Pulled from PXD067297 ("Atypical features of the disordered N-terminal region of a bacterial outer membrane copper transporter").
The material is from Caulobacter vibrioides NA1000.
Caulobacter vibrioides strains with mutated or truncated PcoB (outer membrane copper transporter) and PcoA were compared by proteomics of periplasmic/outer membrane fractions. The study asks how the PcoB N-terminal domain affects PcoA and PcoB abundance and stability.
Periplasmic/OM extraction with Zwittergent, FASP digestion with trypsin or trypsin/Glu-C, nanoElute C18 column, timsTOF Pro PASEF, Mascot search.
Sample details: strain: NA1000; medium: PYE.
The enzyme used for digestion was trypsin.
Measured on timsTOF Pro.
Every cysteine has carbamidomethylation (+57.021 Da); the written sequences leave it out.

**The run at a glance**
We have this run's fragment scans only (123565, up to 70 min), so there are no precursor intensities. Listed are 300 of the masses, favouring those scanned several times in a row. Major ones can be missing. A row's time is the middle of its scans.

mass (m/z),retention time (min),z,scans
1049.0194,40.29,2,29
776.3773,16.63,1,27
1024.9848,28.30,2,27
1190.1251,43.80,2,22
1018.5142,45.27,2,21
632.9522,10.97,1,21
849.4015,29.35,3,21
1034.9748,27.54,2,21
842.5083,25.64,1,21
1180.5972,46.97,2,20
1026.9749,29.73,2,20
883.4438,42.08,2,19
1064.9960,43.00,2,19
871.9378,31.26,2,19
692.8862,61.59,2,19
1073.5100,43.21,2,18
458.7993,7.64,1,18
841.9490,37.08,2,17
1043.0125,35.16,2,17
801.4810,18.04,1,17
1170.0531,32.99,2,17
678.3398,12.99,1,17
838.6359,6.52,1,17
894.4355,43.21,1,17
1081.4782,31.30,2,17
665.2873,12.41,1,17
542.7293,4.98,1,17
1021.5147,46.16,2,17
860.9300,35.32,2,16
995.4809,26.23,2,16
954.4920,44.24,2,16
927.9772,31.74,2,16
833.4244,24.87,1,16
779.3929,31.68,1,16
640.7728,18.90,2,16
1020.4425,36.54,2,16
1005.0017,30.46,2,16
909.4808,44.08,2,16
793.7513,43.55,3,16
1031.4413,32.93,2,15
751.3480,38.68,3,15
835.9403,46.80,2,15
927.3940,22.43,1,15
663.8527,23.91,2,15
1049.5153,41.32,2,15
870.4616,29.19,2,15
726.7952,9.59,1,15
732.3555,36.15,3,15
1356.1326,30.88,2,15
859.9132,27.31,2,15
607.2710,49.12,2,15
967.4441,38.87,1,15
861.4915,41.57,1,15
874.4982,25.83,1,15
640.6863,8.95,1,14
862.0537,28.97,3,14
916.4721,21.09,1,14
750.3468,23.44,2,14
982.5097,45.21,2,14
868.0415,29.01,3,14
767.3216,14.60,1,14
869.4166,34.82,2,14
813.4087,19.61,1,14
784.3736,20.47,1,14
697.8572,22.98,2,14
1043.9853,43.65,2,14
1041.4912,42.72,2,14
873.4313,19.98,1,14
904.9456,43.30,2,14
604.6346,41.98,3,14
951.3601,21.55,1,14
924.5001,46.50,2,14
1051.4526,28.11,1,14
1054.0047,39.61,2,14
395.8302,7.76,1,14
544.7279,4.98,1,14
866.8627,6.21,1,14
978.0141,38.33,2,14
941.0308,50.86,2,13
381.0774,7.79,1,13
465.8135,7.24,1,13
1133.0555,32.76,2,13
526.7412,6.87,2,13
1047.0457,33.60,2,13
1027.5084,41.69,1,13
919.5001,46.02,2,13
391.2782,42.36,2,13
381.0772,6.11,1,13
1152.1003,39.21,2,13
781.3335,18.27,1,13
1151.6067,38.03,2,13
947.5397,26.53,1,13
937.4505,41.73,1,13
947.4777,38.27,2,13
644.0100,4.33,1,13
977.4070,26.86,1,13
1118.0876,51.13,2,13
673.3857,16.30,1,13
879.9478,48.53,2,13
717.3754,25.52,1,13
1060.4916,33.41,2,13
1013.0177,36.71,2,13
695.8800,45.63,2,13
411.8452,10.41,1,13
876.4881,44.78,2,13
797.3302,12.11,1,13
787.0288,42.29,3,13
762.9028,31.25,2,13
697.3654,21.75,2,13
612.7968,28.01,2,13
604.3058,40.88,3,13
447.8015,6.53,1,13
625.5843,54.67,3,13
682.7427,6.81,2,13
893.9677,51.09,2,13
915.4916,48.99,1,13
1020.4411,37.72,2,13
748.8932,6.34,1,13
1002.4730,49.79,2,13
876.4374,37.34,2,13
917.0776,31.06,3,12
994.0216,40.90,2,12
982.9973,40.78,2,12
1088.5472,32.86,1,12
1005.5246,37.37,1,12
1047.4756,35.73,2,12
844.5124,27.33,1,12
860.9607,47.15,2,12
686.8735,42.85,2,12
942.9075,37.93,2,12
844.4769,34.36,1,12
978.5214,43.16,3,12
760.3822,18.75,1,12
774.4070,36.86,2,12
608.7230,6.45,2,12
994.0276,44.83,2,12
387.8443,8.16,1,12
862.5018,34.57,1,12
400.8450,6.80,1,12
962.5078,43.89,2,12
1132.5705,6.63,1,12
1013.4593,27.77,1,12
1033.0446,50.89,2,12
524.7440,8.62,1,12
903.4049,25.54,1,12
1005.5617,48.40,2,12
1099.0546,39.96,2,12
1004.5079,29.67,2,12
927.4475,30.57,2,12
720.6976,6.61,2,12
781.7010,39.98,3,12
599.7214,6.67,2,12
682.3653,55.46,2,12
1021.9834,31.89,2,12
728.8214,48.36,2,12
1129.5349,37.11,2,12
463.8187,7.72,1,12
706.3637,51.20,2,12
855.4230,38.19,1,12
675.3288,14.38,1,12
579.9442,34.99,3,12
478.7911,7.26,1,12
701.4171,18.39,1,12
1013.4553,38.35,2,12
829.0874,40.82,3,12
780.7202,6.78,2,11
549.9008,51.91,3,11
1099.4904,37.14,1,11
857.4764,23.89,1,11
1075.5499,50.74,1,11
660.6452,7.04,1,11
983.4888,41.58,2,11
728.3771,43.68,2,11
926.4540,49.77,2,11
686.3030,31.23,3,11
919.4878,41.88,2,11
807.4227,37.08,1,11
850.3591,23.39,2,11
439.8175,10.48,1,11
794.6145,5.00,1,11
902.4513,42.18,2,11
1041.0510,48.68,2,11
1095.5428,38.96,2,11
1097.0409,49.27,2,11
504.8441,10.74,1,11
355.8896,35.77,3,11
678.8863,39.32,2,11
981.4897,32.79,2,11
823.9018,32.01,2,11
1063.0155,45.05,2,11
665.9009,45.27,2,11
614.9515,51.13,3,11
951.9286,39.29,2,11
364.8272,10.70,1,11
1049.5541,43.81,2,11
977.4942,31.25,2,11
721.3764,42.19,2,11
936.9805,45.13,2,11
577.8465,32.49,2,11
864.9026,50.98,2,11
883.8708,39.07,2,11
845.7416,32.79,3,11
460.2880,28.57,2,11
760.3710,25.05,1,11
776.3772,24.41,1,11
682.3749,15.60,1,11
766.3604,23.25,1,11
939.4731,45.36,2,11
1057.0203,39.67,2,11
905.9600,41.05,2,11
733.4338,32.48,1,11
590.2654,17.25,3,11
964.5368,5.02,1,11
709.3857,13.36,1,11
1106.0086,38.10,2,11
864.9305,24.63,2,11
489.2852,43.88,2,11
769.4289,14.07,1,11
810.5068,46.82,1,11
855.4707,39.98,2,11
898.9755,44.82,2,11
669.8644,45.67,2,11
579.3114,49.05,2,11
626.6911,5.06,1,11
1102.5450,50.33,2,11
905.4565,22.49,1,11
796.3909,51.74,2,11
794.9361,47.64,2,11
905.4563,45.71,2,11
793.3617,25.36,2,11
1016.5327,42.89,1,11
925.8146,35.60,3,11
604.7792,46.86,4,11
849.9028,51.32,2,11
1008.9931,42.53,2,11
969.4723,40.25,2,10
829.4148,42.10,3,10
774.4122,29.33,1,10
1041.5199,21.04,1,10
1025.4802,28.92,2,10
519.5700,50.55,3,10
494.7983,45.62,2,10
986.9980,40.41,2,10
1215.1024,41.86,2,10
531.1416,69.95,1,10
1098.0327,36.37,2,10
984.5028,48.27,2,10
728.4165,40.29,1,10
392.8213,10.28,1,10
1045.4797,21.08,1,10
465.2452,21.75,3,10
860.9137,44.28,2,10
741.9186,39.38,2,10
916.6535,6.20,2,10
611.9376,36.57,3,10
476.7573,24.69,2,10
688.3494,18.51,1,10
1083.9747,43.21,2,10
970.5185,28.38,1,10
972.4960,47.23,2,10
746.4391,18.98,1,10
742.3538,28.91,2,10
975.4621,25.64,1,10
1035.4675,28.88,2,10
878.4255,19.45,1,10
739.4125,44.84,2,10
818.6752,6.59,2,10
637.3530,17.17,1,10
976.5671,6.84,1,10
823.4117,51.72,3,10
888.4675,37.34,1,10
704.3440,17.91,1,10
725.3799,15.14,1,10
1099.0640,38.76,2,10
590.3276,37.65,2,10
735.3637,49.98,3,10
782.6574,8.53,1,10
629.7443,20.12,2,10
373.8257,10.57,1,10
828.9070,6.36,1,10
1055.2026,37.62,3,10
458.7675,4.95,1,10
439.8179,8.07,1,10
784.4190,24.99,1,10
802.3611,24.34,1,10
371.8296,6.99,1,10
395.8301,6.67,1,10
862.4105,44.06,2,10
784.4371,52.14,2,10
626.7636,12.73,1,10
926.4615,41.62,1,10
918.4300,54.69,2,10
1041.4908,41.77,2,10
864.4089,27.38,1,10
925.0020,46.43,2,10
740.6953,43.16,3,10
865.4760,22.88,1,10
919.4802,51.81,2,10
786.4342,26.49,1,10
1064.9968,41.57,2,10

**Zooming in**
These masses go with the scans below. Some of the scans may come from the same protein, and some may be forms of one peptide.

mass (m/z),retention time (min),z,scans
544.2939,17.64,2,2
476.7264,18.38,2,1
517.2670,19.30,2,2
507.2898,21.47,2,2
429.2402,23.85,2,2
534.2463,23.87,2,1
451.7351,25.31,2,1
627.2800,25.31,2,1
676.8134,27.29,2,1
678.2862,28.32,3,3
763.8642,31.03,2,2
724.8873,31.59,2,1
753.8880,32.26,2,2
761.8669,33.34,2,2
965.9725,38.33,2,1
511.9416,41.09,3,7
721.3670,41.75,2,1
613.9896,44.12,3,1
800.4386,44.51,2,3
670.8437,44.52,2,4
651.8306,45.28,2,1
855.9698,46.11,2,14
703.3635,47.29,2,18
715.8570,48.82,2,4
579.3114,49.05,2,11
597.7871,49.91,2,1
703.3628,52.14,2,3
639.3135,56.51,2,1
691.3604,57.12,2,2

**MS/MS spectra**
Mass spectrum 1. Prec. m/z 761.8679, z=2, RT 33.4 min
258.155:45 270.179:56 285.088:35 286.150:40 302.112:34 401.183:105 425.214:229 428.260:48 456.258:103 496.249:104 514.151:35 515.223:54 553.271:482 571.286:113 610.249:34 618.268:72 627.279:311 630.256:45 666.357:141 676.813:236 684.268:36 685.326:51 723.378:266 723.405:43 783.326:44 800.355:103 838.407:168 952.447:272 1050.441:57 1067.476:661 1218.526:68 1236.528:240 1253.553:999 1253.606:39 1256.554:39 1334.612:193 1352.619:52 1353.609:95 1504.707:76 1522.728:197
Candidate peptides:
1) AVVWDNDGLGASYR, probability 99%
Protein: Elongation factor G (fusA, B8H414)
Ion assignments:
258.155 45 ?
270.179 56 b3
285.088 35 ?
286.150 40 ?
302.112 34 internal WD
401.183 105 internal VWD
425.214 229 y3
428.260 48 ?
456.258 103 b4
496.249 104 y4
514.151 35 ?
515.223 54 internal VWDN
553.271 482 y5
571.286 113 b5
610.249 34 ?
618.268 72 y11-H2O²⁺
627.279 311 y11²⁺
630.256 45 ?
666.357 141 y6
676.813 236 y12²⁺
684.268 36 ?
685.326 51 b6
723.378 266 y7
723.405 43 ?
783.326 44 b7-NH3
800.355 103 b7
838.407 168 y8
952.447 272 y9
1050.441 57 y10-NH3
1067.476 661 y10
1218.526 68 ?
1236.528 240 y11-NH3
1253.553 999 y11
1253.606 39 ?
1256.554 39 ?
1334.612 193 y12-H2O
1352.619 52 y12
1353.609 95 ?
1504.707 76 ?
1522.728 197 p

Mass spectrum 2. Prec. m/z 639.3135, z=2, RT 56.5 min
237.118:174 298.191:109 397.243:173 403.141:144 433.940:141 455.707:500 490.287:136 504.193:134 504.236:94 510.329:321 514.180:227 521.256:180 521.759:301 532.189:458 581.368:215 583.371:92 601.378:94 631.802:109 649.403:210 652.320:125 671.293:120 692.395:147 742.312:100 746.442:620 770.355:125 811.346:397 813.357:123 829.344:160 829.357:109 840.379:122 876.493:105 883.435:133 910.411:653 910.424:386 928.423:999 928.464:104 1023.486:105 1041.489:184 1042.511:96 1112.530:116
Candidate peptides:
1) ASDEEPLSVLAF, probability 99%
Protein: Elongation factor G (fusA, B8H414)
Ion assignments:
237.118 174 ?
298.191 109 ?
397.243 173 internal PLSV
403.141 144 b4
433.940 141 ?
455.707 500 ?
490.287 136 ?
504.193 134 a5
504.236 94 ?
510.329 321 internal PLSVL
514.180 227 b5-H2O
521.256 180 ?
521.759 301 ?
532.189 458 b5
581.368 215 internal PLSVLA
583.371 92 ?
601.378 94 ?
631.802 109 ?
649.403 210 y6
652.320 125 ?
671.293 120 ?
692.395 147 ?
742.312 100 b7
746.442 620 y7
770.355 125 ?
811.346 397 b8-H2O
813.357 123 ?
829.344 160 ?
829.357 109 b8
840.379 122 ?
876.493 105 ?
883.435 133 ?
910.411 653 b9-H2O
910.424 386 ?
928.423 999 b9
928.464 104 ?
1023.486 105 b10-H2O
1041.489 184 b10
1042.511 96 ?
1112.530 116 b11

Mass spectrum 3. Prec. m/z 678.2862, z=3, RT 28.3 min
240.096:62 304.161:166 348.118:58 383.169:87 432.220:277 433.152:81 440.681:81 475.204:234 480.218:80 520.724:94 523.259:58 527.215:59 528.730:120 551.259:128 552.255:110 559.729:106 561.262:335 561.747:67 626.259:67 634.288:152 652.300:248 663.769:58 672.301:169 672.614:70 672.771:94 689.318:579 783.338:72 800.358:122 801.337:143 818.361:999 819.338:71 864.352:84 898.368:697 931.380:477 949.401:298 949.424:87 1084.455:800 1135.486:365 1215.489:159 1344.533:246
Candidate peptides:
1) VHDGAATMDWMEQEQER, probability 99%
Protein: Elongation factor G (fusA, B8H414)
Ion assignments:
240.096 62 ?
304.161 166 y2
348.118 58 ?
383.169 87 b8-H2O²⁺
432.220 277 y3
433.152 81 internal MDW
440.681 81 b9-H2O²⁺
475.204 234 y7²⁺
480.218 80 b5
520.724 94 ?
523.259 58 a6
527.215 59 ?
528.730 120 ?
551.259 128 b6
552.255 110 ?
559.729 106 y8-NH3²⁺
561.262 335 y4
561.747 67 ?
626.259 67 ?
634.288 152 b7-H2O
652.300 248 b7
663.769 58 b12-H2O²⁺
672.301 169 y5-NH3
672.614 70 p-NH3³⁺
672.771 94 b12²⁺
689.318 579 y5
783.338 72 b8
800.358 122 y6-H2O
801.337 143 ?
818.361 999 y6
819.338 71 ?
864.352 84 ?
898.368 697 b9
931.380 477 y7-H2O
949.401 298 y7
949.424 87 ?
1084.455 800 b10
1135.486 365 y8
1215.489 159 b11
1344.533 246 b12

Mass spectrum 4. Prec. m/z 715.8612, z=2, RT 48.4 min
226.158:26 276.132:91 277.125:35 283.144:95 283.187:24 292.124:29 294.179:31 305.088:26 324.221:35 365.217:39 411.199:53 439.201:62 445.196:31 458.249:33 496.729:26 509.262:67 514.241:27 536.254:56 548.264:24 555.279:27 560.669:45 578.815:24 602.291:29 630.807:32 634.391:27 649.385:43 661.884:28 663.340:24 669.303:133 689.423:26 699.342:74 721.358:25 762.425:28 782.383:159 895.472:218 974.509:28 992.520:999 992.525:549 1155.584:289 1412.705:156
Candidate peptides:
1) GAFYPILCGSAFK, probability 99%
Protein: Elongation factor G (fusA, B8H414)
Ion assignments:
226.158 26 ?
276.132 91 b3
277.125 35 ?
283.144 95 ?
283.187 24 ?
292.124 29 ?
294.179 31 y2
305.088 26 ?
324.221 35 ?
365.217 39 y3
411.199 53 a4
439.201 62 b4
445.196 31 ?
458.249 33 ?
496.729 26 ?
509.262 67 ?
514.241 27 ?
536.254 56 b5
548.264 24 ?
555.279 27 ?
560.669 45 ?
578.815 24 ?
602.291 29 ?
630.807 32 ?
634.391 27 ?
649.385 43 ?
661.884 28 ?
663.340 24 ?
669.303 133 y6
689.423 26 ?
699.342 74 ?
721.358 25 ?
762.425 28 b7
782.383 159 y7
895.472 218 y8
974.509 28 y9-H2O
992.520 999 ?
992.525 549 y9
1155.584 289 y10
1412.705 156 ?

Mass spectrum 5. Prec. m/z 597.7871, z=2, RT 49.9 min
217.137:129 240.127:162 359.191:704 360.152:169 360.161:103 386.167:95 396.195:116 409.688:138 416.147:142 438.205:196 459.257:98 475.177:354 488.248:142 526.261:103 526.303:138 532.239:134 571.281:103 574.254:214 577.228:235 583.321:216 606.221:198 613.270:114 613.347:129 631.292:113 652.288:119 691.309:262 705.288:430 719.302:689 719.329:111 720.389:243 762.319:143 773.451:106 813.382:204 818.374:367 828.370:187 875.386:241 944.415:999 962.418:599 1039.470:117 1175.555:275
Candidate peptides:
1) IMDDPFVGSLT, probability 99%
Protein: Elongation factor G (fusA, B8H414)
Ion assignments:
217.137 129 a2
240.127 162 ?
359.191 704 y4-H2O
360.152 169 internal DPF
360.161 103 b3
386.167 95 ?
396.195 116 ?
409.688 138 ?
416.147 142 ?
438.205 196 ?
459.257 98 ?
475.177 354 b4
488.248 142 internal PFVGS
526.261 103 ?
526.303 138 ?
532.239 134 ?
571.281 103 ?
574.254 214 ?
577.228 235 ?
583.321 216 ?
606.221 198 ?
613.270 114 ?
613.347 129 ?
631.292 113 ?
652.288 119 ?
691.309 262 a6
705.288 430 ?
719.302 689 b6
719.329 111 ?
720.389 243 y7
762.319 143 ?
773.451 106 ?
813.382 204 ?
818.374 367 b7
828.370 187 ?
875.386 241 b8
944.415 999 b9-H2O
962.418 599 b9
1039.470 117 ?
1175.555 275 ?

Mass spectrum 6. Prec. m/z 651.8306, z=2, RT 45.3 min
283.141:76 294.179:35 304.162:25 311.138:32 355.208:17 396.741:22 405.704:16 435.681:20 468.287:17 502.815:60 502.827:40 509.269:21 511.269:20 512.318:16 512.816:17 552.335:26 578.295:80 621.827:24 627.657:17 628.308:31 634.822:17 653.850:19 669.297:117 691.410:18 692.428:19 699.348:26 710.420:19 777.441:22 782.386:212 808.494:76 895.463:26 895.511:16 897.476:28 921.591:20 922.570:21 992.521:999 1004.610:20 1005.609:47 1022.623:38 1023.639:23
Compared with scan 4, the neutral mass is about 128.06 Da lighter. The peaks in common include that scan's y2, y6, y7, y8 and y9. Moved by the same mass: that scan's b4 to 311.138 (b2 here).
Candidate peptides:
1) FYPILCGSAFK, probability 99%
Protein: Elongation factor G (fusA, B8H414)
Ion assignments:
283.141 76 a2
294.179 35 y2
304.162 25 ?
311.138 32 b2
355.208 17 ?
396.741 22 ?
405.704 16 ?
435.681 20 ?
468.287 17 ?
502.815 60 ?
502.827 40 ?
509.269 21 y5
511.269 20 ?
512.318 16 ?
512.816 17 ?
552.335 26 ?
578.295 80 y10²⁺
621.827 24 ?
627.657 17 ?
628.308 31 internal PILCGS
634.822 17 ?
653.850 19 ?
669.297 117 y6
691.410 18 ?
692.428 19 ?
699.348 26 ?
710.420 19 ?
777.441 22 ?
782.386 212 y7
808.494 76 ?
895.463 26 y8
895.511 16 ?
897.476 28 ?
921.591 20 ?
922.570 21 ?
992.521 999 y9
1004.610 20 ?
1005.609 47 ?
1022.623 38 ?
1023.639 23 ?

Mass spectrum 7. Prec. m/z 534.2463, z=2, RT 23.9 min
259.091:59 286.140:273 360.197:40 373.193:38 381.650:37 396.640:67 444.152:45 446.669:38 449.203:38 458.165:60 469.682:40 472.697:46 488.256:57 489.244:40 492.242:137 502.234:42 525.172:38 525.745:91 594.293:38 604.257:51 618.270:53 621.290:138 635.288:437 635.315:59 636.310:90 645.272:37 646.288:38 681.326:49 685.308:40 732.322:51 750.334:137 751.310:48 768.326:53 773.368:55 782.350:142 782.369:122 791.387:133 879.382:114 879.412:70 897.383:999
Candidate peptides:
1) GIDFKTEEE, probability 95%
Protein: Elongation factor G (fusA, B8H414)
Ion assignments:
259.091 59 y2-H2O
286.140 273 b3
360.197 40 ?
373.193 38 ?
381.650 37 ?
396.640 67 ?
444.152 45 ?
446.669 38 ?
449.203 38 y7²⁺
458.165 60 ?
469.682 40 ?
472.697 46 ?
488.256 57 ?
489.244 40 ?
492.242 137 internal DFKT
502.234 42 ?
525.172 38 ?
525.745 91 p-NH3²⁺
594.293 38 ?
604.257 51 ?
618.270 53 y5-NH3
621.290 138 ?
635.288 437 y5
635.315 59 ?
636.310 90 ?
645.272 37 ?
646.288 38 ?
681.326 49 ?
685.308 40 ?
732.322 51 ?
750.334 137 ?
751.310 48 ?
768.326 53 ?
773.368 55 b7-H2O
782.350 142 y6
782.369 122 ?
791.387 133 b7
879.382 114 y7-H2O
879.412 70 ?
897.383 999 y7

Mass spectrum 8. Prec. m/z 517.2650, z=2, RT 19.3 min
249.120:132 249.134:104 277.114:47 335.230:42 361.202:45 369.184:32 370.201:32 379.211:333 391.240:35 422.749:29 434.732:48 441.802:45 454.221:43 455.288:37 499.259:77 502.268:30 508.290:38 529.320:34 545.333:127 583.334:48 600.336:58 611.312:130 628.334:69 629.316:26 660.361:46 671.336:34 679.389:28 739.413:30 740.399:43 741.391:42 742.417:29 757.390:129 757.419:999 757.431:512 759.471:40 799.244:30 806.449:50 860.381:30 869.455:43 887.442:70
Candidate peptides:
1) FEPDRLEK, probability 90%
Protein: DNA repair protein RecN (CCNA_02062, A0A0H3C835)
Ion assignments:
249.120 132 a2
249.134 104 ?
277.114 47 b2
335.230 42 ?
361.202 45 ?
369.184 32 internal PDR
370.201 32 y6-H2O²⁺
379.211 333 y6²⁺
391.240 35 ?
422.749 29 ?
434.732 48 y7-H2O²⁺
441.802 45 ?
454.221 43 ?
455.288 37 ?
499.259 77 ?
502.268 30 ?
508.290 38 ?
529.320 34 ?
545.333 127 y4
583.334 48 ?
600.336 58 ?
611.312 130 internal PDRLE
628.334 69 ?
629.316 26 ?
660.361 46 y5
671.336 34 ?
679.389 28 ?
739.413 30 y6-H2O
740.399 43 y6-NH3
741.391 42 ?
742.417 29 ?
757.390 129 ?
757.419 999 y6
757.431 512 ?
759.471 40 ?
799.244 30 ?
806.449 50 ?
860.381 30 ?
869.455 43 ?
887.442 70 b7

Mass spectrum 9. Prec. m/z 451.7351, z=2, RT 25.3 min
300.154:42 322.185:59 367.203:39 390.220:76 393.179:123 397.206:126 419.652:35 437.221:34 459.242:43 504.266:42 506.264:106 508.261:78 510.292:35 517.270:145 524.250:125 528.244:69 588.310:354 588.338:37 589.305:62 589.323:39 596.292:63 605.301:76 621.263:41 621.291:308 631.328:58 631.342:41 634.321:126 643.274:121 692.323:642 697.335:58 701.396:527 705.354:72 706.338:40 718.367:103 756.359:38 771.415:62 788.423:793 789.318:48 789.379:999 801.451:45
Candidate peptides:
1) IPADLMDK, probability 99%
Protein: Elongation factor G (fusA, B8H414)
Ion assignments:
300.154 42 internal ADL
322.185 59 ?
367.203 39 ?
390.220 76 ?
393.179 123 y3
397.206 126 b4
419.652 35 ?
437.221 34 ?
459.242 43 ?
504.266 42 ?
506.264 106 y4
508.261 78 ?
510.292 35 b5
517.270 145 ?
524.250 125 ?
528.244 69 internal PADLM
588.310 354 ?
588.338 37 ?
589.305 62 ?
589.323 39 ?
596.292 63 ?
605.301 76 ?
621.263 41 ?
621.291 308 y5
631.328 58 ?
631.342 41 ?
634.321 126 ?
643.274 121 internal PADLMD
692.323 642 y6
697.335 58 ?
701.396 527 ?
705.354 72 ?
706.338 40 ?
718.367 103 ?
756.359 38 b7
771.415 62 ?
788.423 793 ?
789.318 48 ?
789.379 999 y7
801.451 45 ?

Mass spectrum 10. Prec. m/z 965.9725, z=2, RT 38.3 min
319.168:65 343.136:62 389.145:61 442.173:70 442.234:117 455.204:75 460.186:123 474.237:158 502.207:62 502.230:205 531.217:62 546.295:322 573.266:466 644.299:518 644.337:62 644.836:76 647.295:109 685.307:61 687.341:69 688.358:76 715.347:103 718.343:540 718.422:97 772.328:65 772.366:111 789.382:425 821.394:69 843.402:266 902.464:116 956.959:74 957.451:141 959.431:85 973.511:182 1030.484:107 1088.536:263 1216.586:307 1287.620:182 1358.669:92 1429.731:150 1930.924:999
Candidate peptides:
1) AMADIAAAQDALAGDNLSGR, probability 99%
Protein: DNA repair protein RecN (CCNA_02062, A0A0H3C835)
Ion assignments:
319.168 65 y3
343.136 62 ?
389.145 61 b4
442.173 70 ?
442.234 117 ?
455.204 75 ?
460.186 123 ?
474.237 158 a5
502.207 62 ?
502.230 205 b5
531.217 62 ?
546.295 322 y5
573.266 466 b6
644.299 518 b7
644.337 62 ?
644.836 76 ?
647.295 109 ?
685.307 61 ?
687.341 69 a8
688.358 76 ?
715.347 103 b8
718.343 540 y7
718.422 97 ?
772.328 65 ?
772.366 111 y8-NH3
789.382 425 y8
821.394 69 ?
843.402 266 b9
902.464 116 y9
956.959 74 p-H2O²⁺
957.451 141 p-NH3²⁺
959.431 85 ?
973.511 182 y10
1030.484 107 ?
1088.536 263 y11
1216.586 307 y12
1287.620 182 y13
1358.669 92 y14
1429.731 150 y15
1930.924 999 p

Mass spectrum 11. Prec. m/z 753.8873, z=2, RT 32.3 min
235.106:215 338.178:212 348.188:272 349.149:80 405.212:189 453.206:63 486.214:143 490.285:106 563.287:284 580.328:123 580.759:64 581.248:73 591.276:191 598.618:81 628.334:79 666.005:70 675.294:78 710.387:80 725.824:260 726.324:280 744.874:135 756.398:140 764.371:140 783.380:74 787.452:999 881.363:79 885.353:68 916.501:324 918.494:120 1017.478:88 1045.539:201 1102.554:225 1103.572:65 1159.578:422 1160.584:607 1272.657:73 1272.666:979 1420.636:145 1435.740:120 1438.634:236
Candidate peptides:
1) AYLGGEEPSIETIK, probability 99%
Protein: Elongation factor G (fusA, B8H414)
Ion assignments:
235.106 215 b2
338.178 212 ?
348.188 272 b3
349.149 80 ?
405.212 189 b4
453.206 63 ?
486.214 143 ?
490.285 106 y4
563.287 284 ?
580.328 123 ?
580.759 64 ?
581.248 73 ?
591.276 191 b6
598.618 81 ?
628.334 79 y12-NH3²⁺
666.005 70 ?
675.294 78 ?
710.387 80 ?
725.824 260 ?
726.324 280 ?
744.874 135 p-H2O²⁺
756.398 140 ?
764.371 140 ?
783.380 74 ?
787.452 999 y7
881.363 79 ?
885.353 68 ?
916.501 324 y8
918.494 120 ?
1017.478 88 b10
1045.539 201 y9
1102.554 225 y10
1103.572 65 ?
1159.578 422 y11
1160.584 607 y11 isotope
1272.657 73 ?
1272.666 979 y12
1420.636 145 ?
1435.740 120 y13
1438.634 236 ?

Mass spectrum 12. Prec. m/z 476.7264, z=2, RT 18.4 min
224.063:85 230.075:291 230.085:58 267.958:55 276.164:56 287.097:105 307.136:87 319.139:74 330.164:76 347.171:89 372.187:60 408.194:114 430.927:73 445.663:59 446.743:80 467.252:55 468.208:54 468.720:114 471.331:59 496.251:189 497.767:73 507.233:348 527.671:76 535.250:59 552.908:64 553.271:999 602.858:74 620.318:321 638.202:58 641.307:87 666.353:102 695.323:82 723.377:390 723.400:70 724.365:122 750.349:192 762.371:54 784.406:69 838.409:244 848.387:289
Against scan 1, this peptide measures about 570.28 Da lighter. The peaks in common include that scan's y4, y5, y6, y7 and y8. Shifted by that mass: scan 1's b7 to 230.075 (b2 here).
Candidate peptides:
1) NDGLGASYR, probability 99%
Protein: Elongation factor G (fusA, B8H414)
Ion assignments:
224.063 85 ?
230.075 291 b2
230.085 58 ?
267.958 55 ?
276.164 56 ?
287.097 105 b3
307.136 87 ?
319.139 74 ?
330.164 76 ?
347.171 89 ?
372.187 60 ?
408.194 114 y3-NH3
430.927 73 ?
445.663 59 ?
446.743 80 ?
467.252 55 ?
468.208 54 p-NH3²⁺
468.720 114 ?
471.331 59 ?
496.251 189 y4
497.767 73 ?
507.233 348 ?
527.671 76 ?
535.250 59 ?
552.908 64 ?
553.271 999 y5
602.858 74 ?
620.318 321 ?
638.202 58 ?
641.307 87 ?
666.353 102 y6
695.323 82 ?
723.377 390 y7
723.400 70 ?
724.365 122 ?
750.349 192 ?
762.371 54 ?
784.406 69 ?
838.409 244 y8
848.387 289 ?

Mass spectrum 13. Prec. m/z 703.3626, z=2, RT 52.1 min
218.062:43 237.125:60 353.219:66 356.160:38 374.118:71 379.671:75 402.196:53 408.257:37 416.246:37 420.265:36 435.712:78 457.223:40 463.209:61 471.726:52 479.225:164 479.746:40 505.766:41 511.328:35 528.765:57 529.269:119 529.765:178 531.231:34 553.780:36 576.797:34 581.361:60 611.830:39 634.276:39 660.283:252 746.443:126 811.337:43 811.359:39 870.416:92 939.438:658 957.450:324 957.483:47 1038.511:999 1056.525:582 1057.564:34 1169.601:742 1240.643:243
Against scan 2, the neutral mass is about 128.10 Da heavier. The peaks in common include that scan's y7. Shifted by that mass: scan 2's b4 to 531.231 (b5 here), b5 to 660.283 (b6 here), b7 to 870.416 (b8 here), b8 to 957.450 (b9 here), b9 to 1056.525 (b10 here).
Candidate peptides:
1) KASDEEPLSVLAF, probability 99%
Protein: Elongation factor G (fusA, B8H414)
Ion assignments:
218.062 43 ?
237.125 60 y2
353.219 66 ?
356.160 38 ?
374.118 71 internal DEE
379.671 75 ?
402.196 53 b4
408.257 37 ?
416.246 37 ?
420.265 36 ?
435.712 78 b8²⁺
457.223 40 ?
463.209 61 ?
471.726 52 ?
479.225 164 b9²⁺
479.746 40 ?
505.766 41 ?
511.328 35 ?
528.765 57 b10²⁺
529.269 119 ?
529.765 178 ?
531.231 34 b5
553.780 36 ?
576.797 34 b11-NH3²⁺
581.361 60 internal PLSVLA
611.830 39 b12-H2O²⁺
634.276 39 ?
660.283 252 b6
746.443 126 y7
811.337 43 ?
811.359 39 ?
870.416 92 b8
939.438 658 b9-H2O
957.450 324 b9
957.483 47 ?
1038.511 999 b10-H2O
1056.525 582 b10
1057.564 34 ?
1169.601 742 b11
1240.643 243 b12

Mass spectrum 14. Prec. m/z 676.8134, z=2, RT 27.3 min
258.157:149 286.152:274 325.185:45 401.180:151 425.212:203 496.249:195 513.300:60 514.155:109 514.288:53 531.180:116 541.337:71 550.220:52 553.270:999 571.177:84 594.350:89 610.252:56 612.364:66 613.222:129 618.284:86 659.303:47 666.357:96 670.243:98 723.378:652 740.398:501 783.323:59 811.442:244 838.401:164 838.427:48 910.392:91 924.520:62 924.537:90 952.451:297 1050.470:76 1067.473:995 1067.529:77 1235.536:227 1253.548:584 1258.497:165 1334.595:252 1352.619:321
Compared with scan 1, the neutral mass is about 170.11 Da lighter. The peaks in common include scan 1's y4, y5, y6, y7, y8, y9, y10 and y11. Moved by the same mass: scan 1's b4 to 286.152 (b2 here), b5 to 401.180 (b3 here).
Candidate peptides:
1) VWDNDGLGASYR, probability 99%
Protein: Elongation factor G (fusA, B8H414)
Ion assignments:
258.157 149 a2
286.152 274 b2
325.185 45 ?
401.180 151 b3
425.212 203 y3
496.249 195 y4
513.300 60 ?
514.155 109 ?
514.288 53 ?
531.180 116 internal WDND
541.337 71 ?
550.220 52 ?
553.270 999 y5
571.177 84 ?
594.350 89 ?
610.252 56 ?
612.364 66 ?
613.222 129 b5-NH3
618.284 86 ?
659.303 47 ?
666.357 96 y6
670.243 98 b6-NH3
723.378 652 y7
740.398 501 ?
783.323 59 b7-NH3
811.442 244 ?
838.401 164 y8
838.427 48 ?
910.392 91 b9-H2O
924.520 62 ?
924.537 90 ?
952.451 297 y9
1050.470 76 ?
1067.473 995 y10
1067.529 77 ?
1235.536 227 y11-H2O
1253.548 584 y11
1258.497 165 ?
1334.595 252 ?
1352.619 321 p

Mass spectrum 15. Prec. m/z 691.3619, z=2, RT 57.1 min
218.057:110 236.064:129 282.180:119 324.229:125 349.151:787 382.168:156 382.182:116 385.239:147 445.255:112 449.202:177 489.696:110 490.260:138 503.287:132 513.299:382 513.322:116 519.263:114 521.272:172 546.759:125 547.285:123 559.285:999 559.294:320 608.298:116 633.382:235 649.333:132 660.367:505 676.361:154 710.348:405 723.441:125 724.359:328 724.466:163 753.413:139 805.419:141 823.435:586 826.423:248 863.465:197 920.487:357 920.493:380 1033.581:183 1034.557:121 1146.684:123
Candidate peptides:
1) AVLTGAFYPILCG, probability 99%
Protein: Elongation factor G (fusA, B8H414)
Ion assignments:
218.057 110 y2-H2O
236.064 129 ?
282.180 119 ?
324.229 125 internal PIL
349.151 787 y3
382.168 156 ?
382.182 116 ?
385.239 147 b4
445.255 112 ?
449.202 177 ?
489.696 110 ?
490.260 138 ?
503.287 132 ?
513.299 382 b6
513.322 116 ?
519.263 114 ?
521.272 172 internal FYPI
546.759 125 ?
547.285 123 ?
559.285 999 ?
559.294 320 y5
608.298 116 ?
633.382 235 ?
649.333 132 ?
660.367 505 b7
676.361 154 ?
710.348 405 ?
723.441 125 ?
724.359 328 ?
724.466 163 ?
753.413 139 ?
805.419 141 b8-H2O
823.435 586 b8
826.423 248 ?
863.465 197 ?
920.487 357 b9
920.493 380 ?
1033.581 183 b10
1034.557 121 ?
1146.684 123 ?

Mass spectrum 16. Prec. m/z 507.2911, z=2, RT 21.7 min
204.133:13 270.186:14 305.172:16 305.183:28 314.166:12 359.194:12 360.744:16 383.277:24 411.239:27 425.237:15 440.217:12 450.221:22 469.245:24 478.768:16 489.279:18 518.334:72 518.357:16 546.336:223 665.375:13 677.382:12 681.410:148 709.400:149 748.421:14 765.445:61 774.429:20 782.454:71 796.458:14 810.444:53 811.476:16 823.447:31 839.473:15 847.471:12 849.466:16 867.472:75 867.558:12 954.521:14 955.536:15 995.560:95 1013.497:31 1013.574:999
Candidate peptides:
1) RILYYTGK, probability 98%
Protein: Elongation factor G (fusA, B8H414)
Ion assignments:
204.133 13 y2
270.186 14 ?
305.172 16 ?
305.183 28 y3
314.166 12 ?
359.194 12 ?
360.744 16 ?
383.277 24 b3
411.239 27 ?
425.237 15 b7-H2O²⁺
440.217 12 internal LYY
450.221 22 ?
469.245 24 ?
478.768 16 ?
489.279 18 ?
518.334 72 ?
518.357 16 ?
546.336 223 b4
665.375 13 ?
677.382 12 ?
681.410 148 ?
709.400 149 b5
748.421 14 ?
765.445 61 ?
774.429 20 ?
782.454 71 a6
796.458 14 ?
810.444 53 b6
811.476 16 ?
823.447 31 ?
839.473 15 y7-H2O
847.471 12 ?
849.466 16 b7-H2O
867.472 75 b7
867.558 12 ?
954.521 14 ?
955.536 15 ?
995.560 95 ?
1013.497 31 ?
1013.574 999 p

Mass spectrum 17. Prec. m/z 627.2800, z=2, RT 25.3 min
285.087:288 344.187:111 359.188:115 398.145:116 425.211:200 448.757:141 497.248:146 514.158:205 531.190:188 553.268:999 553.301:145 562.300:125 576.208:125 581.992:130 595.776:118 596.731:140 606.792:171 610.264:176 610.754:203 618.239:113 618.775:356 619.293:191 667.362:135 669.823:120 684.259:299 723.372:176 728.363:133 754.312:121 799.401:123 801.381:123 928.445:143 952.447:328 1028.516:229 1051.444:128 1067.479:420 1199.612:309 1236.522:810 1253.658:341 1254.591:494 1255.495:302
Relative to scan 14, this peptide measures about 99.07 Da lighter. Shared peaks include scan 14's y3, y5, y7, y9 and y10.
Candidate peptides:
1) WDNDGLGASYR, probability 99%
Protein: Elongation factor G (fusA, B8H414)
Ion assignments:
285.087 288 ?
344.187 111 ?
359.188 115 ?
398.145 116 b3-H2O
425.211 200 y3
448.757 141 ?
497.248 146 ?
514.158 205 b4-NH3
531.190 188 b4
553.268 999 y5
553.301 145 ?
562.300 125 ?
576.208 125 ?
581.992 130 ?
595.776 118 ?
596.731 140 ?
606.792 171 ?
610.264 176 ?
610.754 203 ?
618.239 113 ?
618.775 356 p-NH3²⁺
619.293 191 ?
667.362 135 ?
669.823 120 ?
684.259 299 b6-NH3
723.372 176 y7
728.363 133 ?
754.312 121 ?
799.401 123 ?
801.381 123 ?
928.445 143 ?
952.447 328 y9
1028.516 229 ?
1051.444 128 ?
1067.479 420 y10
1199.612 309 ?
1236.522 810 ?
1253.658 341 ?
1254.591 494 ?
1255.495 302 ?

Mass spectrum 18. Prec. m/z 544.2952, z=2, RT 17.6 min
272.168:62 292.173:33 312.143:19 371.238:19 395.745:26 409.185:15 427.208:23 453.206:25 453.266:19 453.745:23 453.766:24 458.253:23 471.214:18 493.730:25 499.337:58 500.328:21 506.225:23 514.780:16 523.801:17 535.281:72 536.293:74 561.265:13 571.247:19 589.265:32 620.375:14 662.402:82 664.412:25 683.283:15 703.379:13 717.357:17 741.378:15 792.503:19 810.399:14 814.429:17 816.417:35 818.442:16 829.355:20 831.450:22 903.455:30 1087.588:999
Candidate peptides:
1) [-17.0265]-QADKYKVPR, probability 99%
Protein: Elongation factor G (fusA, B8H414)
Ion assignments:
272.168 62 y2
292.173 33 ?
312.143 19 ?
371.238 19 y3
395.745 26 y6²⁺
409.185 15 ?
427.208 23 ?
453.206 25 ?
453.266 19 y7²⁺
453.745 23 ?
453.766 24 ?
458.253 23 ?
471.214 18 ?
493.730 25 ?
499.337 58 y4
500.328 21 ?
506.225 23 ?
514.780 16 ?
523.801 17 ?
535.281 72 ?
536.293 74 ?
561.265 13 a5
571.247 19 b5-H2O
589.265 32 b5
620.375 14 ?
662.402 82 y5
664.412 25 ?
683.283 15 ?
703.379 13 ?
717.357 17 b6
741.378 15 ?
792.503 19 ?
810.399 14 ?
814.429 17 ?
816.417 35 b7
818.442 16 ?
829.355 20 ?
831.450 22 ?
903.455 30 ?
1087.588 999 p

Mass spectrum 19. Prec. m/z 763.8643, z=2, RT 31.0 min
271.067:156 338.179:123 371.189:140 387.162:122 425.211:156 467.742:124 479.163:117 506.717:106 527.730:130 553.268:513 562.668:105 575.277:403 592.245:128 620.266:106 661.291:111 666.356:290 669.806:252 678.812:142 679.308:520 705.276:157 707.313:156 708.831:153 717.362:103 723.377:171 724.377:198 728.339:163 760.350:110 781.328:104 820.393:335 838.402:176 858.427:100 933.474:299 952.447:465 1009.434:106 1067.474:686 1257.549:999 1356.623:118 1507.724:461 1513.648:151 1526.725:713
Against scan 1, the neutral mass is about 3.99 Da heavier. Recurring here: that scan's y3, y5, y6, y7, y8, y9 and y10. Shifted by that mass, divided by the ion's charge: that scan's b5 to 575.277, y11 to 1257.549, y12 to 1356.623, y12²⁺ to 678.812.
Candidate peptides:
1) AVVW[+3.9949]DNDGLGASYR, probability 90%
Protein: Elongation factor G (fusA, B8H414)
Ion assignments:
271.067 156 ?
338.179 123 y2
371.189 140 ?
387.162 122 ?
425.211 156 y3
467.742 124 ?
479.163 117 ?
506.717 106 ?
527.730 130 ?
553.268 513 y5
562.668 105 ?
575.277 403 b5
592.245 128 ?
620.266 106 y11-H2O²⁺
661.291 111 ?
666.356 290 y6
669.806 252 y12-H2O²⁺
678.812 142 y12²⁺
679.308 520 ?
705.276 157 ?
707.313 156 ?
708.831 153 ?
717.362 103 ?
723.377 171 y7
724.377 198 ?
728.339 163 y13²⁺
760.350 110 ?
781.328 104 ?
820.393 335 y8-H2O
838.402 176 y8
858.427 100 ?
933.474 299 ?
952.447 465 y9
1009.434 106 ?
1067.474 686 y10
1257.549 999 y11
1356.623 118 y12
1507.724 461 ?
1513.648 151 ?
1526.725 713 p

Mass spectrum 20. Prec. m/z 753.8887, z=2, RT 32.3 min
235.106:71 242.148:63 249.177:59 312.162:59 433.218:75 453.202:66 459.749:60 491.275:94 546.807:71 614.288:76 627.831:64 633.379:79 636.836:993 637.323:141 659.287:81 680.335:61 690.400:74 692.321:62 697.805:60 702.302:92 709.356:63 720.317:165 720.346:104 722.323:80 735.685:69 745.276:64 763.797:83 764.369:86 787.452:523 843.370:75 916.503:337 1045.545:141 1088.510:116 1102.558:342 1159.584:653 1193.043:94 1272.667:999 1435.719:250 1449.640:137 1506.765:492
Same precursor as scan 11 and at about the same time. Shared peaks include that scan's b2, y7, y8, y9, y10, y11, y12 and y13.
Candidate peptides:
1) AYLGGEEPSIETIK, probability 99%
Protein: Elongation factor G (fusA, B8H414)
Ion assignments:
235.106 71 b2
242.148 63 ?
249.177 59 ?
312.162 59 ?
433.218 75 ?
453.202 66 ?
459.749 60 ?
491.275 94 ?
546.807 71 ?
614.288 76 ?
627.831 64 y12-H2O²⁺
633.379 79 ?
636.836 993 y12²⁺
637.323 141 ?
659.287 81 ?
680.335 61 ?
690.400 74 y6
692.321 62 a7
697.805 60 ?
702.302 92 b7-H2O
709.356 63 y13-H2O²⁺
720.317 165 b7
720.346 104 ?
722.323 80 ?
735.685 69 ?
745.276 64 ?
763.797 83 ?
764.369 86 ?
787.452 523 y7
843.370 75 ?
916.503 337 y8
1045.545 141 y9
1088.510 116 ?
1102.558 342 y10
1159.584 653 y11
1193.043 94 ?
1272.667 999 y12
1435.719 250 y13
1449.640 137 ?
1506.765 492 p

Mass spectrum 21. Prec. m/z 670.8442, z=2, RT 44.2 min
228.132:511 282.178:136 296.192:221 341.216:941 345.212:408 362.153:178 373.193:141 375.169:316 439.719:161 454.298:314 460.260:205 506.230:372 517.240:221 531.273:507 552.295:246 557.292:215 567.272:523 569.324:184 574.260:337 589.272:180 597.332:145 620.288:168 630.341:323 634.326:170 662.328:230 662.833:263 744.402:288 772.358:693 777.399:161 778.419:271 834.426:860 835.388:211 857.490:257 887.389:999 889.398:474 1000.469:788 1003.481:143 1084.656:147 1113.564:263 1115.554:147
Candidate peptides:
1) LNIIDTPGHVDF, probability 98%
Protein: Elongation factor G (fusA, B8H414)
Ion assignments:
228.132 511 b2
282.178 136 ?
296.192 221 ?
341.216 941 b3
345.212 408 ?
362.153 178 ?
373.193 141 ?
375.169 316 ?
439.719 161 ?
454.298 314 b4
460.260 205 ?
506.230 372 internal PGHVD
517.240 221 y4
531.273 507 ?
552.295 246 b5-NH3
557.292 215 y10²⁺
567.272 523 ?
569.324 184 b5
574.260 337 y5
589.272 180 ?
597.332 145 ?
620.288 168 ?
630.341 323 ?
634.326 170 ?
662.328 230 p-NH3²⁺
662.833 263 p-NH3²⁺ isotope
744.402 288 ?
772.358 693 y7
777.399 161 ?
778.419 271 ?
834.426 860 ?
835.388 211 ?
857.490 257 ?
887.389 999 y8
889.398 474 ?
1000.469 788 y9
1003.481 143 ?
1084.656 147 ?
1113.564 263 y10
1115.554 147 ?

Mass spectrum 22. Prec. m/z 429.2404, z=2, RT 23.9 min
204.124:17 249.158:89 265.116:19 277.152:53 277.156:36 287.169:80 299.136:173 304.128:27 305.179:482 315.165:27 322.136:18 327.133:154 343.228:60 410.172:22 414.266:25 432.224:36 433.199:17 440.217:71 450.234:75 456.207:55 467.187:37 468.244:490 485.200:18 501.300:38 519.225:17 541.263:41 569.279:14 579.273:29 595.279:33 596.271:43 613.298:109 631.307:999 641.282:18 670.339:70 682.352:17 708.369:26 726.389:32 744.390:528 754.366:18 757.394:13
Candidate peptides:
1) ILYYTGK, probability 99%
Protein: Elongation factor G (fusA, B8H414)
Ion assignments:
204.124 17 ?
249.158 89 internal LY-CO
265.116 19 internal YT
277.152 53 ?
277.156 36 internal LY
287.169 80 y3-H2O
299.136 173 ?
304.128 27 ?
305.179 482 y3
315.165 27 ?
322.136 18 ?
327.133 154 internal YY
343.228 60 ?
410.172 22 ?
414.266 25 ?
432.224 36 ?
433.199 17 ?
440.217 71 internal LYY
450.234 75 y4-H2O
456.207 55 ?
467.187 37 ?
468.244 490 y4
485.200 18 internal YYTG
501.300 38 ?
519.225 17 ?
541.263 41 internal LYYT
569.279 14 ?
579.273 29 ?
595.279 33 ?
596.271 43 ?
613.298 109 y5-H2O
631.307 999 y5
641.282 18 ?
670.339 70 ?
682.352 17 ?
708.369 26 ?
726.389 32 y6-H2O
744.390 528 y6
754.366 18 ?
757.394 13 ?

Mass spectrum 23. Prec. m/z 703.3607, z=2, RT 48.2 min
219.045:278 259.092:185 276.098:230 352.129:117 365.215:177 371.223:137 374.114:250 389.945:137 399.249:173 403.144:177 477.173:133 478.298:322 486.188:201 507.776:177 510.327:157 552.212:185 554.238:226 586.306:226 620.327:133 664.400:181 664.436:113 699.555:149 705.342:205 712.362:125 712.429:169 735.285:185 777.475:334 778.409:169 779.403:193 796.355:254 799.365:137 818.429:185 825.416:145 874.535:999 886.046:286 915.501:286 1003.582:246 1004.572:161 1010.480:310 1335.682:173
Candidate peptides:
1) ASDEEPLSVLAFK, probability 99%
Protein: Elongation factor G (fusA, B8H414)
Ion assignments:
219.045 278 ?
259.092 185 ?
276.098 230 ?
352.129 117 ?
365.215 177 y3
371.223 137 ?
374.114 250 internal DEE
389.945 137 ?
399.249 173 ?
403.144 177 b4
477.173 133 ?
478.298 322 y4
486.188 201 ?
507.776 177 ?
510.327 157 internal PLSVL
552.212 185 ?
554.238 226 ?
586.306 226 ?
620.327 133 ?
664.400 181 y6
664.436 113 ?
699.555 149 ?
705.342 205 ?
712.362 125 ?
712.429 169 ?
735.285 185 ?
777.475 334 y7
778.409 169 ?
779.403 193 ?
796.355 254 ?
799.365 137 ?
818.429 185 ?
825.416 145 ?
874.535 999 y8
886.046 286 ?
915.501 286 ?
1003.582 246 y9
1004.572 161 ?
1010.480 310 ?
1335.682 173 ?

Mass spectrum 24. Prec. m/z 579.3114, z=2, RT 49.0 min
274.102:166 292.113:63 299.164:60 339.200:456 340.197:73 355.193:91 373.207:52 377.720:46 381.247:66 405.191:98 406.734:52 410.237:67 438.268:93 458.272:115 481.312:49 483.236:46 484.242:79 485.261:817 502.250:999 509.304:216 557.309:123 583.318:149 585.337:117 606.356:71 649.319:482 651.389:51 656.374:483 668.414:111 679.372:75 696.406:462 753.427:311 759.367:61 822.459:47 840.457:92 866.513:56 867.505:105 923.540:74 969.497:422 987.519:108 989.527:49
Candidate peptides:
1) AVPIQFPIGSE, probability 99%
Protein: Elongation factor G (fusA, B8H414)
Ion assignments:
274.102 166 y3-H2O
292.113 63 y3
299.164 60 ?
339.200 456 internal PIQ
340.197 73 ?
355.193 91 internal PIGS
373.207 52 ?
377.720 46 ?
381.247 66 b4
405.191 98 y4
406.734 52 ?
410.237 67 ?
438.268 93 internal VPIQ
458.272 115 ?
481.312 49 a5
483.236 46 ?
484.242 79 y5-H2O
485.261 817 ?
502.250 999 y5
509.304 216 b5
557.309 123 ?
583.318 149 internal PIQFP
585.337 117 ?
606.356 71 ?
649.319 482 y6
651.389 51 ?
656.374 483 b6
668.414 111 ?
679.372 75 ?
696.406 462 internal PIQFPI
753.427 311 b7
759.367 61 y7-H2O
822.459 47 ?
840.457 92 ?
866.513 56 b8
867.505 105 ?
923.540 74 b9
969.497 422 y9-H2O
987.519 108 y9
989.527 49 ?

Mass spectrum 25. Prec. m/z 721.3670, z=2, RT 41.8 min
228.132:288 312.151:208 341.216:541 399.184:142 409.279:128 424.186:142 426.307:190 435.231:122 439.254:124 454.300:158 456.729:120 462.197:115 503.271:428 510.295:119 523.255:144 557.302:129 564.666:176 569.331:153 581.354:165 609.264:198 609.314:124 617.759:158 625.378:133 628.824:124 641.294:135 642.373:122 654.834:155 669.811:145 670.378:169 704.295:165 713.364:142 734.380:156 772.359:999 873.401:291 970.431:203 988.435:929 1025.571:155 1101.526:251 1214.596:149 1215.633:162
Compared with scan 21, the neutral mass is about 101.05 Da heavier. The peaks in common include that scan's b2, b3, b4 and b5. Shifted by that mass: scan 21's y7 to 873.401 (y8 here), y8 to 988.435 (y9 here), y9 to 1101.526 (y10 here), y10 to 1214.596 (y11 here).
Candidate peptides:
1) LNIIDTPGHVDFT, probability 90%
Protein: Elongation factor G (fusA, B8H414)
Ion assignments:
228.132 288 b2
312.151 208 ?
341.216 541 b3
399.184 142 ?
409.279 128 ?
424.186 142 ?
426.307 190 a4
435.231 122 ?
439.254 124 ?
454.300 158 b4
456.729 120 ?
462.197 115 ?
503.271 428 ?
510.295 119 ?
523.255 144 ?
557.302 129 ?
564.666 176 ?
569.331 153 b5
581.354 165 ?
609.264 198 ?
609.314 124 ?
617.759 158 ?
625.378 133 ?
628.824 124 ?
641.294 135 ?
642.373 122 ?
654.834 155 ?
669.811 145 ?
670.378 169 b6
704.295 165 ?
713.364 142 ?
734.380 156 ?
772.359 999 y7
873.401 291 y8
970.431 203 y9-H2O
988.435 929 y9
1025.571 155 ?
1101.526 251 y10
1214.596 149 y11
1215.633 162 ?

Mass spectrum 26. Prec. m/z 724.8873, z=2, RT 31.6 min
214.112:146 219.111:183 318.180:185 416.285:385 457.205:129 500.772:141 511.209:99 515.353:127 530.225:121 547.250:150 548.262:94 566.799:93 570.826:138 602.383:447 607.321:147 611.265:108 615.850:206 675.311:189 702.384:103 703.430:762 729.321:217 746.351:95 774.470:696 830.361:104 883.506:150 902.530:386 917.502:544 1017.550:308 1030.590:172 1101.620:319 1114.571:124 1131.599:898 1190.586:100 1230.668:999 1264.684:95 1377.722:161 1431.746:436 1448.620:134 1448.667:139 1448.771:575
Candidate peptides:
1) AFVNDQATSVGVLK, probability 99%
Protein: DNA repair protein RecN (CCNA_02062, A0A0H3C835)
Ion assignments:
214.112 146 ?
219.111 183 b2
318.180 185 b3
416.285 385 y4
457.205 129 internal VNDQ
500.772 141 y10-NH3²⁺
511.209 99 ?
515.353 127 y5
530.225 121 b5-NH3
547.250 150 b5
548.262 94 ?
566.799 93 ?
570.826 138 ?
602.383 447 y6
607.321 147 y12-NH3²⁺
611.265 108 ?
615.850 206 ?
675.311 189 b6
702.384 103 ?
703.430 762 y7
729.321 217 b7-NH3
746.351 95 b7
774.470 696 y8
830.361 104 b8-NH3
883.506 150 ?
902.530 386 y9
917.502 544 ?
1017.550 308 y10
1030.590 172 ?
1101.620 319 ?
1114.571 124 y11-NH3
1131.599 898 y11
1190.586 100 ?
1230.668 999 y12
1264.684 95 ?
1377.722 161 y13
1431.746 436 ?
1448.620 134 ?
1448.667 139 ?
1448.771 575 p

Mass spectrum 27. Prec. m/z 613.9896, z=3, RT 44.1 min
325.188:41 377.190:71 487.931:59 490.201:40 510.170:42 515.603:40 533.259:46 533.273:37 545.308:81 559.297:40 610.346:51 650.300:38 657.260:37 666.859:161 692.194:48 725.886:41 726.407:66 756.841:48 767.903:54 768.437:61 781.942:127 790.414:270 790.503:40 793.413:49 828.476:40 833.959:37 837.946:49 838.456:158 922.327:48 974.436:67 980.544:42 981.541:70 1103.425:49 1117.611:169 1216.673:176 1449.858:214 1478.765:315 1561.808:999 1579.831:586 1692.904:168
Candidate peptides: no confident match

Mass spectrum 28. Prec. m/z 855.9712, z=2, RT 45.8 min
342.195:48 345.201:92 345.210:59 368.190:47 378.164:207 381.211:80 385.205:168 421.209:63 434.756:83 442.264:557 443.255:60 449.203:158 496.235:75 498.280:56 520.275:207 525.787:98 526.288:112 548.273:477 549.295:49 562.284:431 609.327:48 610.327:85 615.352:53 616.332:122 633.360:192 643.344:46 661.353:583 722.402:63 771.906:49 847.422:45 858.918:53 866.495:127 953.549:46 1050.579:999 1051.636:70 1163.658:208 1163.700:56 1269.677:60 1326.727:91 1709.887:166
Candidate peptides:
1) AVVDYLPSPVDIPPTK, probability 90%
Protein: Elongation factor G (fusA, B8H414)
Ion assignments:
342.195 48 ?
345.201 92 ?
345.210 59 y3
368.190 47 ?
378.164 207 internal VDY
381.211 80 internal PSPV
385.205 168 b4
421.209 63 ?
434.756 83 ?
442.264 557 y4
443.255 60 ?
449.203 158 ?
496.235 75 internal PSPVD
498.280 56 ?
520.275 207 a5
525.787 98 y10²⁺
526.288 112 y10²⁺ isotope
548.273 477 b5
549.295 49 ?
562.284 431 ?
609.327 48 ?
610.327 85 ?
615.352 53 ?
616.332 122 ?
633.360 192 a6
643.344 46 b6-H2O
661.353 583 b6
722.402 63 ?
771.906 49 ?
847.422 45 ?
858.918 53 ?
866.495 127 y8
953.549 46 ?
1050.579 999 y10
1051.636 70 ?
1163.658 208 y11
1163.700 56 ?
1269.677 60 b12
1326.727 91 y12
1709.887 166 ?

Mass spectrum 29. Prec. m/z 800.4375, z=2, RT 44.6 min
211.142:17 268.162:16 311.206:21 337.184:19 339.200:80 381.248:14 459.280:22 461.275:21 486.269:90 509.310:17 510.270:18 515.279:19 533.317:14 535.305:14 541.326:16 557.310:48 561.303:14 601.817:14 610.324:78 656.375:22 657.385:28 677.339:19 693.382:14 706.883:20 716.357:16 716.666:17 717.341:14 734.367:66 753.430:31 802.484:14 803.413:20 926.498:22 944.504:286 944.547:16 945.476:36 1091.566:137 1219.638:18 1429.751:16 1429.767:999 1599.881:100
Compared with scan 24, this peptide measures about 442.25 Da heavier. The peaks in common include scan 24's b4, b5, b6 and b7. Moved by the same mass: that scan's y3 to 734.367 (y7 here), y5 to 944.504 (y9 here), y6 to 1091.566 (y10 here), y9 to 1429.767 (y13 here).
Candidate peptides:
1) AVPIQFPIGSESNLK, probability 99%
Protein: Elongation factor G (fusA, B8H414)
Ion assignments:
211.142 17 internal PI
268.162 16 b3
311.206 21 ?
337.184 19 ?
339.200 80 internal PIQ
381.248 14 b4
459.280 22 ?
461.275 21 y4
486.269 90 internal PIQF
509.310 17 b5
510.270 18 ?
515.279 19 ?
533.317 14 ?
535.305 14 ?
541.326 16 ?
557.310 48 ?
561.303 14 ?
601.817 14 y11-NH3²⁺
610.324 78 y11²⁺
656.375 22 b6
657.385 28 ?
677.339 19 y6
693.382 14 ?
706.883 20 y13-NH3²⁺
716.357 16 y7-H2O
716.666 17 ?
717.341 14 y7-NH3
734.367 66 y7
753.430 31 b7
802.484 14 ?
803.413 20 ?
926.498 22 y9-H2O
944.504 286 y9
944.547 16 ?
945.476 36 ?
1091.566 137 y10
1219.638 18 y11
1429.751 16 ?
1429.767 999 y13
1599.881 100 p

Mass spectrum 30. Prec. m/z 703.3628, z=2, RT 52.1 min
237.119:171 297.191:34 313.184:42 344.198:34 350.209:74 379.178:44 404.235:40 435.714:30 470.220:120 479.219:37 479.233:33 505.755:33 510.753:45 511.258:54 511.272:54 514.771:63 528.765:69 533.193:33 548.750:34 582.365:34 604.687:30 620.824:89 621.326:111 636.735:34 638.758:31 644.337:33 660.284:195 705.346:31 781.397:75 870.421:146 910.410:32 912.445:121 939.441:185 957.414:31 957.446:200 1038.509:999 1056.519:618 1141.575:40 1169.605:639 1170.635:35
The same precursor as scan 13 and at about the same time. Recurring here: scan 13's b8, b8²⁺, b9, b9²⁺, b10, b10²⁺, b11 and y2.
Candidate peptides:
1) KASDEEPLSVLAF, probability 99%
Protein: Elongation factor G (fusA, B8H414)
Ion assignments:
237.119 171 y2
297.191 34 ?
313.184 42 ?
344.198 34 ?
350.209 74 y3
379.178 44 b7²⁺
404.235 40 ?
435.714 30 b8²⁺
470.220 120 b9-H2O²⁺
479.219 37 ?
479.233 33 b9²⁺
505.755 33 ?
510.753 45 ?
511.258 54 ?
511.272 54 ?
514.771 63 ?
528.765 69 b10²⁺
533.193 33 ?
548.750 34 ?
582.365 34 ?
604.687 30 ?
620.824 89 b12²⁺
621.326 111 b12²⁺ isotope
636.735 34 ?
638.758 31 ?
644.337 33 ?
660.284 195 b6
705.346 31 ?
781.397 75 ?
870.421 146 b8
910.410 32 ?
912.445 121 ?
939.441 185 b9-H2O
957.414 31 ?
957.446 200 b9
1038.509 999 b10-H2O
1056.519 618 b10
1141.575 40 ?
1169.605 639 b11
1170.635 35 ?

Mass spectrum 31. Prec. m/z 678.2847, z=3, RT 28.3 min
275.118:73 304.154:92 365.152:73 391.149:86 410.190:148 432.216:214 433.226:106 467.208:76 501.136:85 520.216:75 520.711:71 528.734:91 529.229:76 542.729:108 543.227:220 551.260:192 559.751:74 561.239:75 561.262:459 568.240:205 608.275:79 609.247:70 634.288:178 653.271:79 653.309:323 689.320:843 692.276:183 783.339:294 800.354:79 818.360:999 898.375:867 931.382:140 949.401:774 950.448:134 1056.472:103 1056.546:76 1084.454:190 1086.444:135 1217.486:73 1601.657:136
Same precursor as scan 3 and at about the same time. Recurring here: scan 3's b8, b9, b10, y3, y4, y5, y6 and y7.
Candidate peptides:
1) VHDGAATMDWMEQEQER, probability 99%
Protein: Elongation factor G (fusA, B8H414)
Ion assignments:
275.118 73 ?
304.154 92 ?
365.152 73 ?
391.149 86 ?
410.190 148 ?
432.216 214 y3
433.226 106 ?
467.208 76 ?
501.136 85 ?
520.216 75 ?
520.711 71 ?
528.734 91 ?
529.229 76 ?
542.729 108 b10²⁺
543.227 220 ?
551.260 192 b6
559.751 74 ?
561.239 75 y14³⁺
561.262 459 y4
568.240 205 y8²⁺
608.275 79 ?
609.247 70 ?
634.288 178 b7-H2O
653.271 79 ?
653.309 323 ?
689.320 843 y5
692.276 183 ?
783.339 294 b8
800.354 79 y6-H2O
818.360 999 y6
898.375 867 b9
931.382 140 y7-H2O
949.401 774 y7
950.448 134 ?
1056.472 103 ?
1056.546 76 ?
1084.454 190 b10
1086.444 135 ?
1217.486 73 ?
1601.657 136 b14

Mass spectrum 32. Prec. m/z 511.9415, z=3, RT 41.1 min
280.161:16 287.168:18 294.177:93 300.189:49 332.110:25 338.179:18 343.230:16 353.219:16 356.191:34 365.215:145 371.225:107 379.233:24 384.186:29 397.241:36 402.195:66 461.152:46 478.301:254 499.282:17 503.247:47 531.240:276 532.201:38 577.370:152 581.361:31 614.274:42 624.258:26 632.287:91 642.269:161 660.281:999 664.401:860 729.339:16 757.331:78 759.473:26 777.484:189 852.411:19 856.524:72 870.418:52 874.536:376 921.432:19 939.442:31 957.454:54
Relative to scan 30, the neutral mass is about 128.09 Da heavier. The peaks in common include scan 30's b6, b8 and b9. Moved by the same mass: that scan's y2 to 365.215 (y3 here), y3 to 478.301 (y4 here).
Candidate peptides:
1) KASDEEPLSVLAFK, probability 99%
Protein: Elongation factor G (fusA, B8H414)
Ion assignments:
280.161 16 ?
287.168 18 b3
294.177 93 y2
300.189 49 internal LSV
332.110 25 internal SDE
338.179 18 ?
343.230 16 ?
353.219 16 ?
356.191 34 ?
365.215 145 y3
371.225 107 internal SVLA
379.233 24 ?
384.186 29 b4-H2O
397.241 36 internal PLSV
402.195 66 b4
461.152 46 internal SDEE
478.301 254 y4
499.282 17 ?
503.247 47 a5
531.240 276 b5
532.201 38 ?
577.370 152 y5
581.361 31 internal PLSVLA
614.274 42 ?
624.258 26 ?
632.287 91 a6
642.269 161 b6-H2O
660.281 999 b6
664.401 860 y6
729.339 16 a7
757.331 78 b7
759.473 26 y7-H2O
777.484 189 y7
852.411 19 b8-H2O
856.524 72 y8-H2O
870.418 52 b8
874.536 376 y8
921.432 19 ?
939.442 31 b9-H2O
957.454 54 b9

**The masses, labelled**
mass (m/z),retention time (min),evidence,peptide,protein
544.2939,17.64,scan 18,[-17.0265]-QADKYKVPR,fusA
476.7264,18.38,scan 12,NDGLGASYR,fusA
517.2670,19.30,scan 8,FEPDRLEK,DNA repair protein RecN (A0A0H3C835)
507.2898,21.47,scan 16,RILYYTGK,fusA
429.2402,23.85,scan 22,ILYYTGK,fusA
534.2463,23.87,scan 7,GIDFKTEEE,fusA
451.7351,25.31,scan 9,IPADLMDK,fusA
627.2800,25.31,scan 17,WDNDGLGASYR,fusA
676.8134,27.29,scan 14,VWDNDGLGASYR,fusA
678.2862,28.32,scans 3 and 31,VHDGAATMDWMEQEQER,fusA
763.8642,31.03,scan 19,AVVW[+3.9949]DNDGLGASYR,fusA
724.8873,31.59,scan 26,AFVNDQATSVGVLK,DNA repair protein RecN (A0A0H3C835)
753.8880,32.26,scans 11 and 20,AYLGGEEPSIETIK,fusA
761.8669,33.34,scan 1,AVVWDNDGLGASYR,fusA
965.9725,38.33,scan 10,AMADIAAAQDALAGDNLSGR,DNA repair protein RecN (A0A0H3C835)
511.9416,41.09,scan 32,KASDEEPLSVLAFK,fusA
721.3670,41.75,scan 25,LNIIDTPGHVDFT,fusA
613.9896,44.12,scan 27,no label,-
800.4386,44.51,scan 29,AVPIQFPIGSESNLK,fusA
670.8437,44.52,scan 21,LNIIDTPGHVDF,fusA
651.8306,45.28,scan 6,FYPILCGSAFK,fusA
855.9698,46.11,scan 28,AVVDYLPSPVDIPPTK,fusA
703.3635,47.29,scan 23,ASDEEPLSVLAFK,fusA
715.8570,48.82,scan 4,GAFYPILCGSAFK,fusA
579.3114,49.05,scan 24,AVPIQFPIGSE,fusA
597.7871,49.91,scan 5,IMDDPFVGSLT,fusA
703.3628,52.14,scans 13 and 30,KASDEEPLSVLAF,fusA
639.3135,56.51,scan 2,ASDEEPLSVLAF,fusA
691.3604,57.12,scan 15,AVLTGAFYPILCG,fusA

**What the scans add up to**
- Scans 1, 2, 3, 4, 5, 6, 7, 9, 11, 12, 13, 14, 15, 16, 17, 18, 19, 20, 21, 22, 23, 24, 25, 28, 29, 30, 31 and 32: 24 peptides of Elongation factor G (fusA, B8H414). These scans cover residues 29-36, 43-59, 77-89, 122-130, 159-173, 183-196, 200-207, 229-242, 248-264, 274-298 and 302-326 of its 692 residues.
- Scans 8, 10 and 26: 3 peptides of DNA repair protein RecN (CCNA_02062, A0A0H3C835). These scans cover residues 108-121, 224-243 and 303-310 of its 568 residues.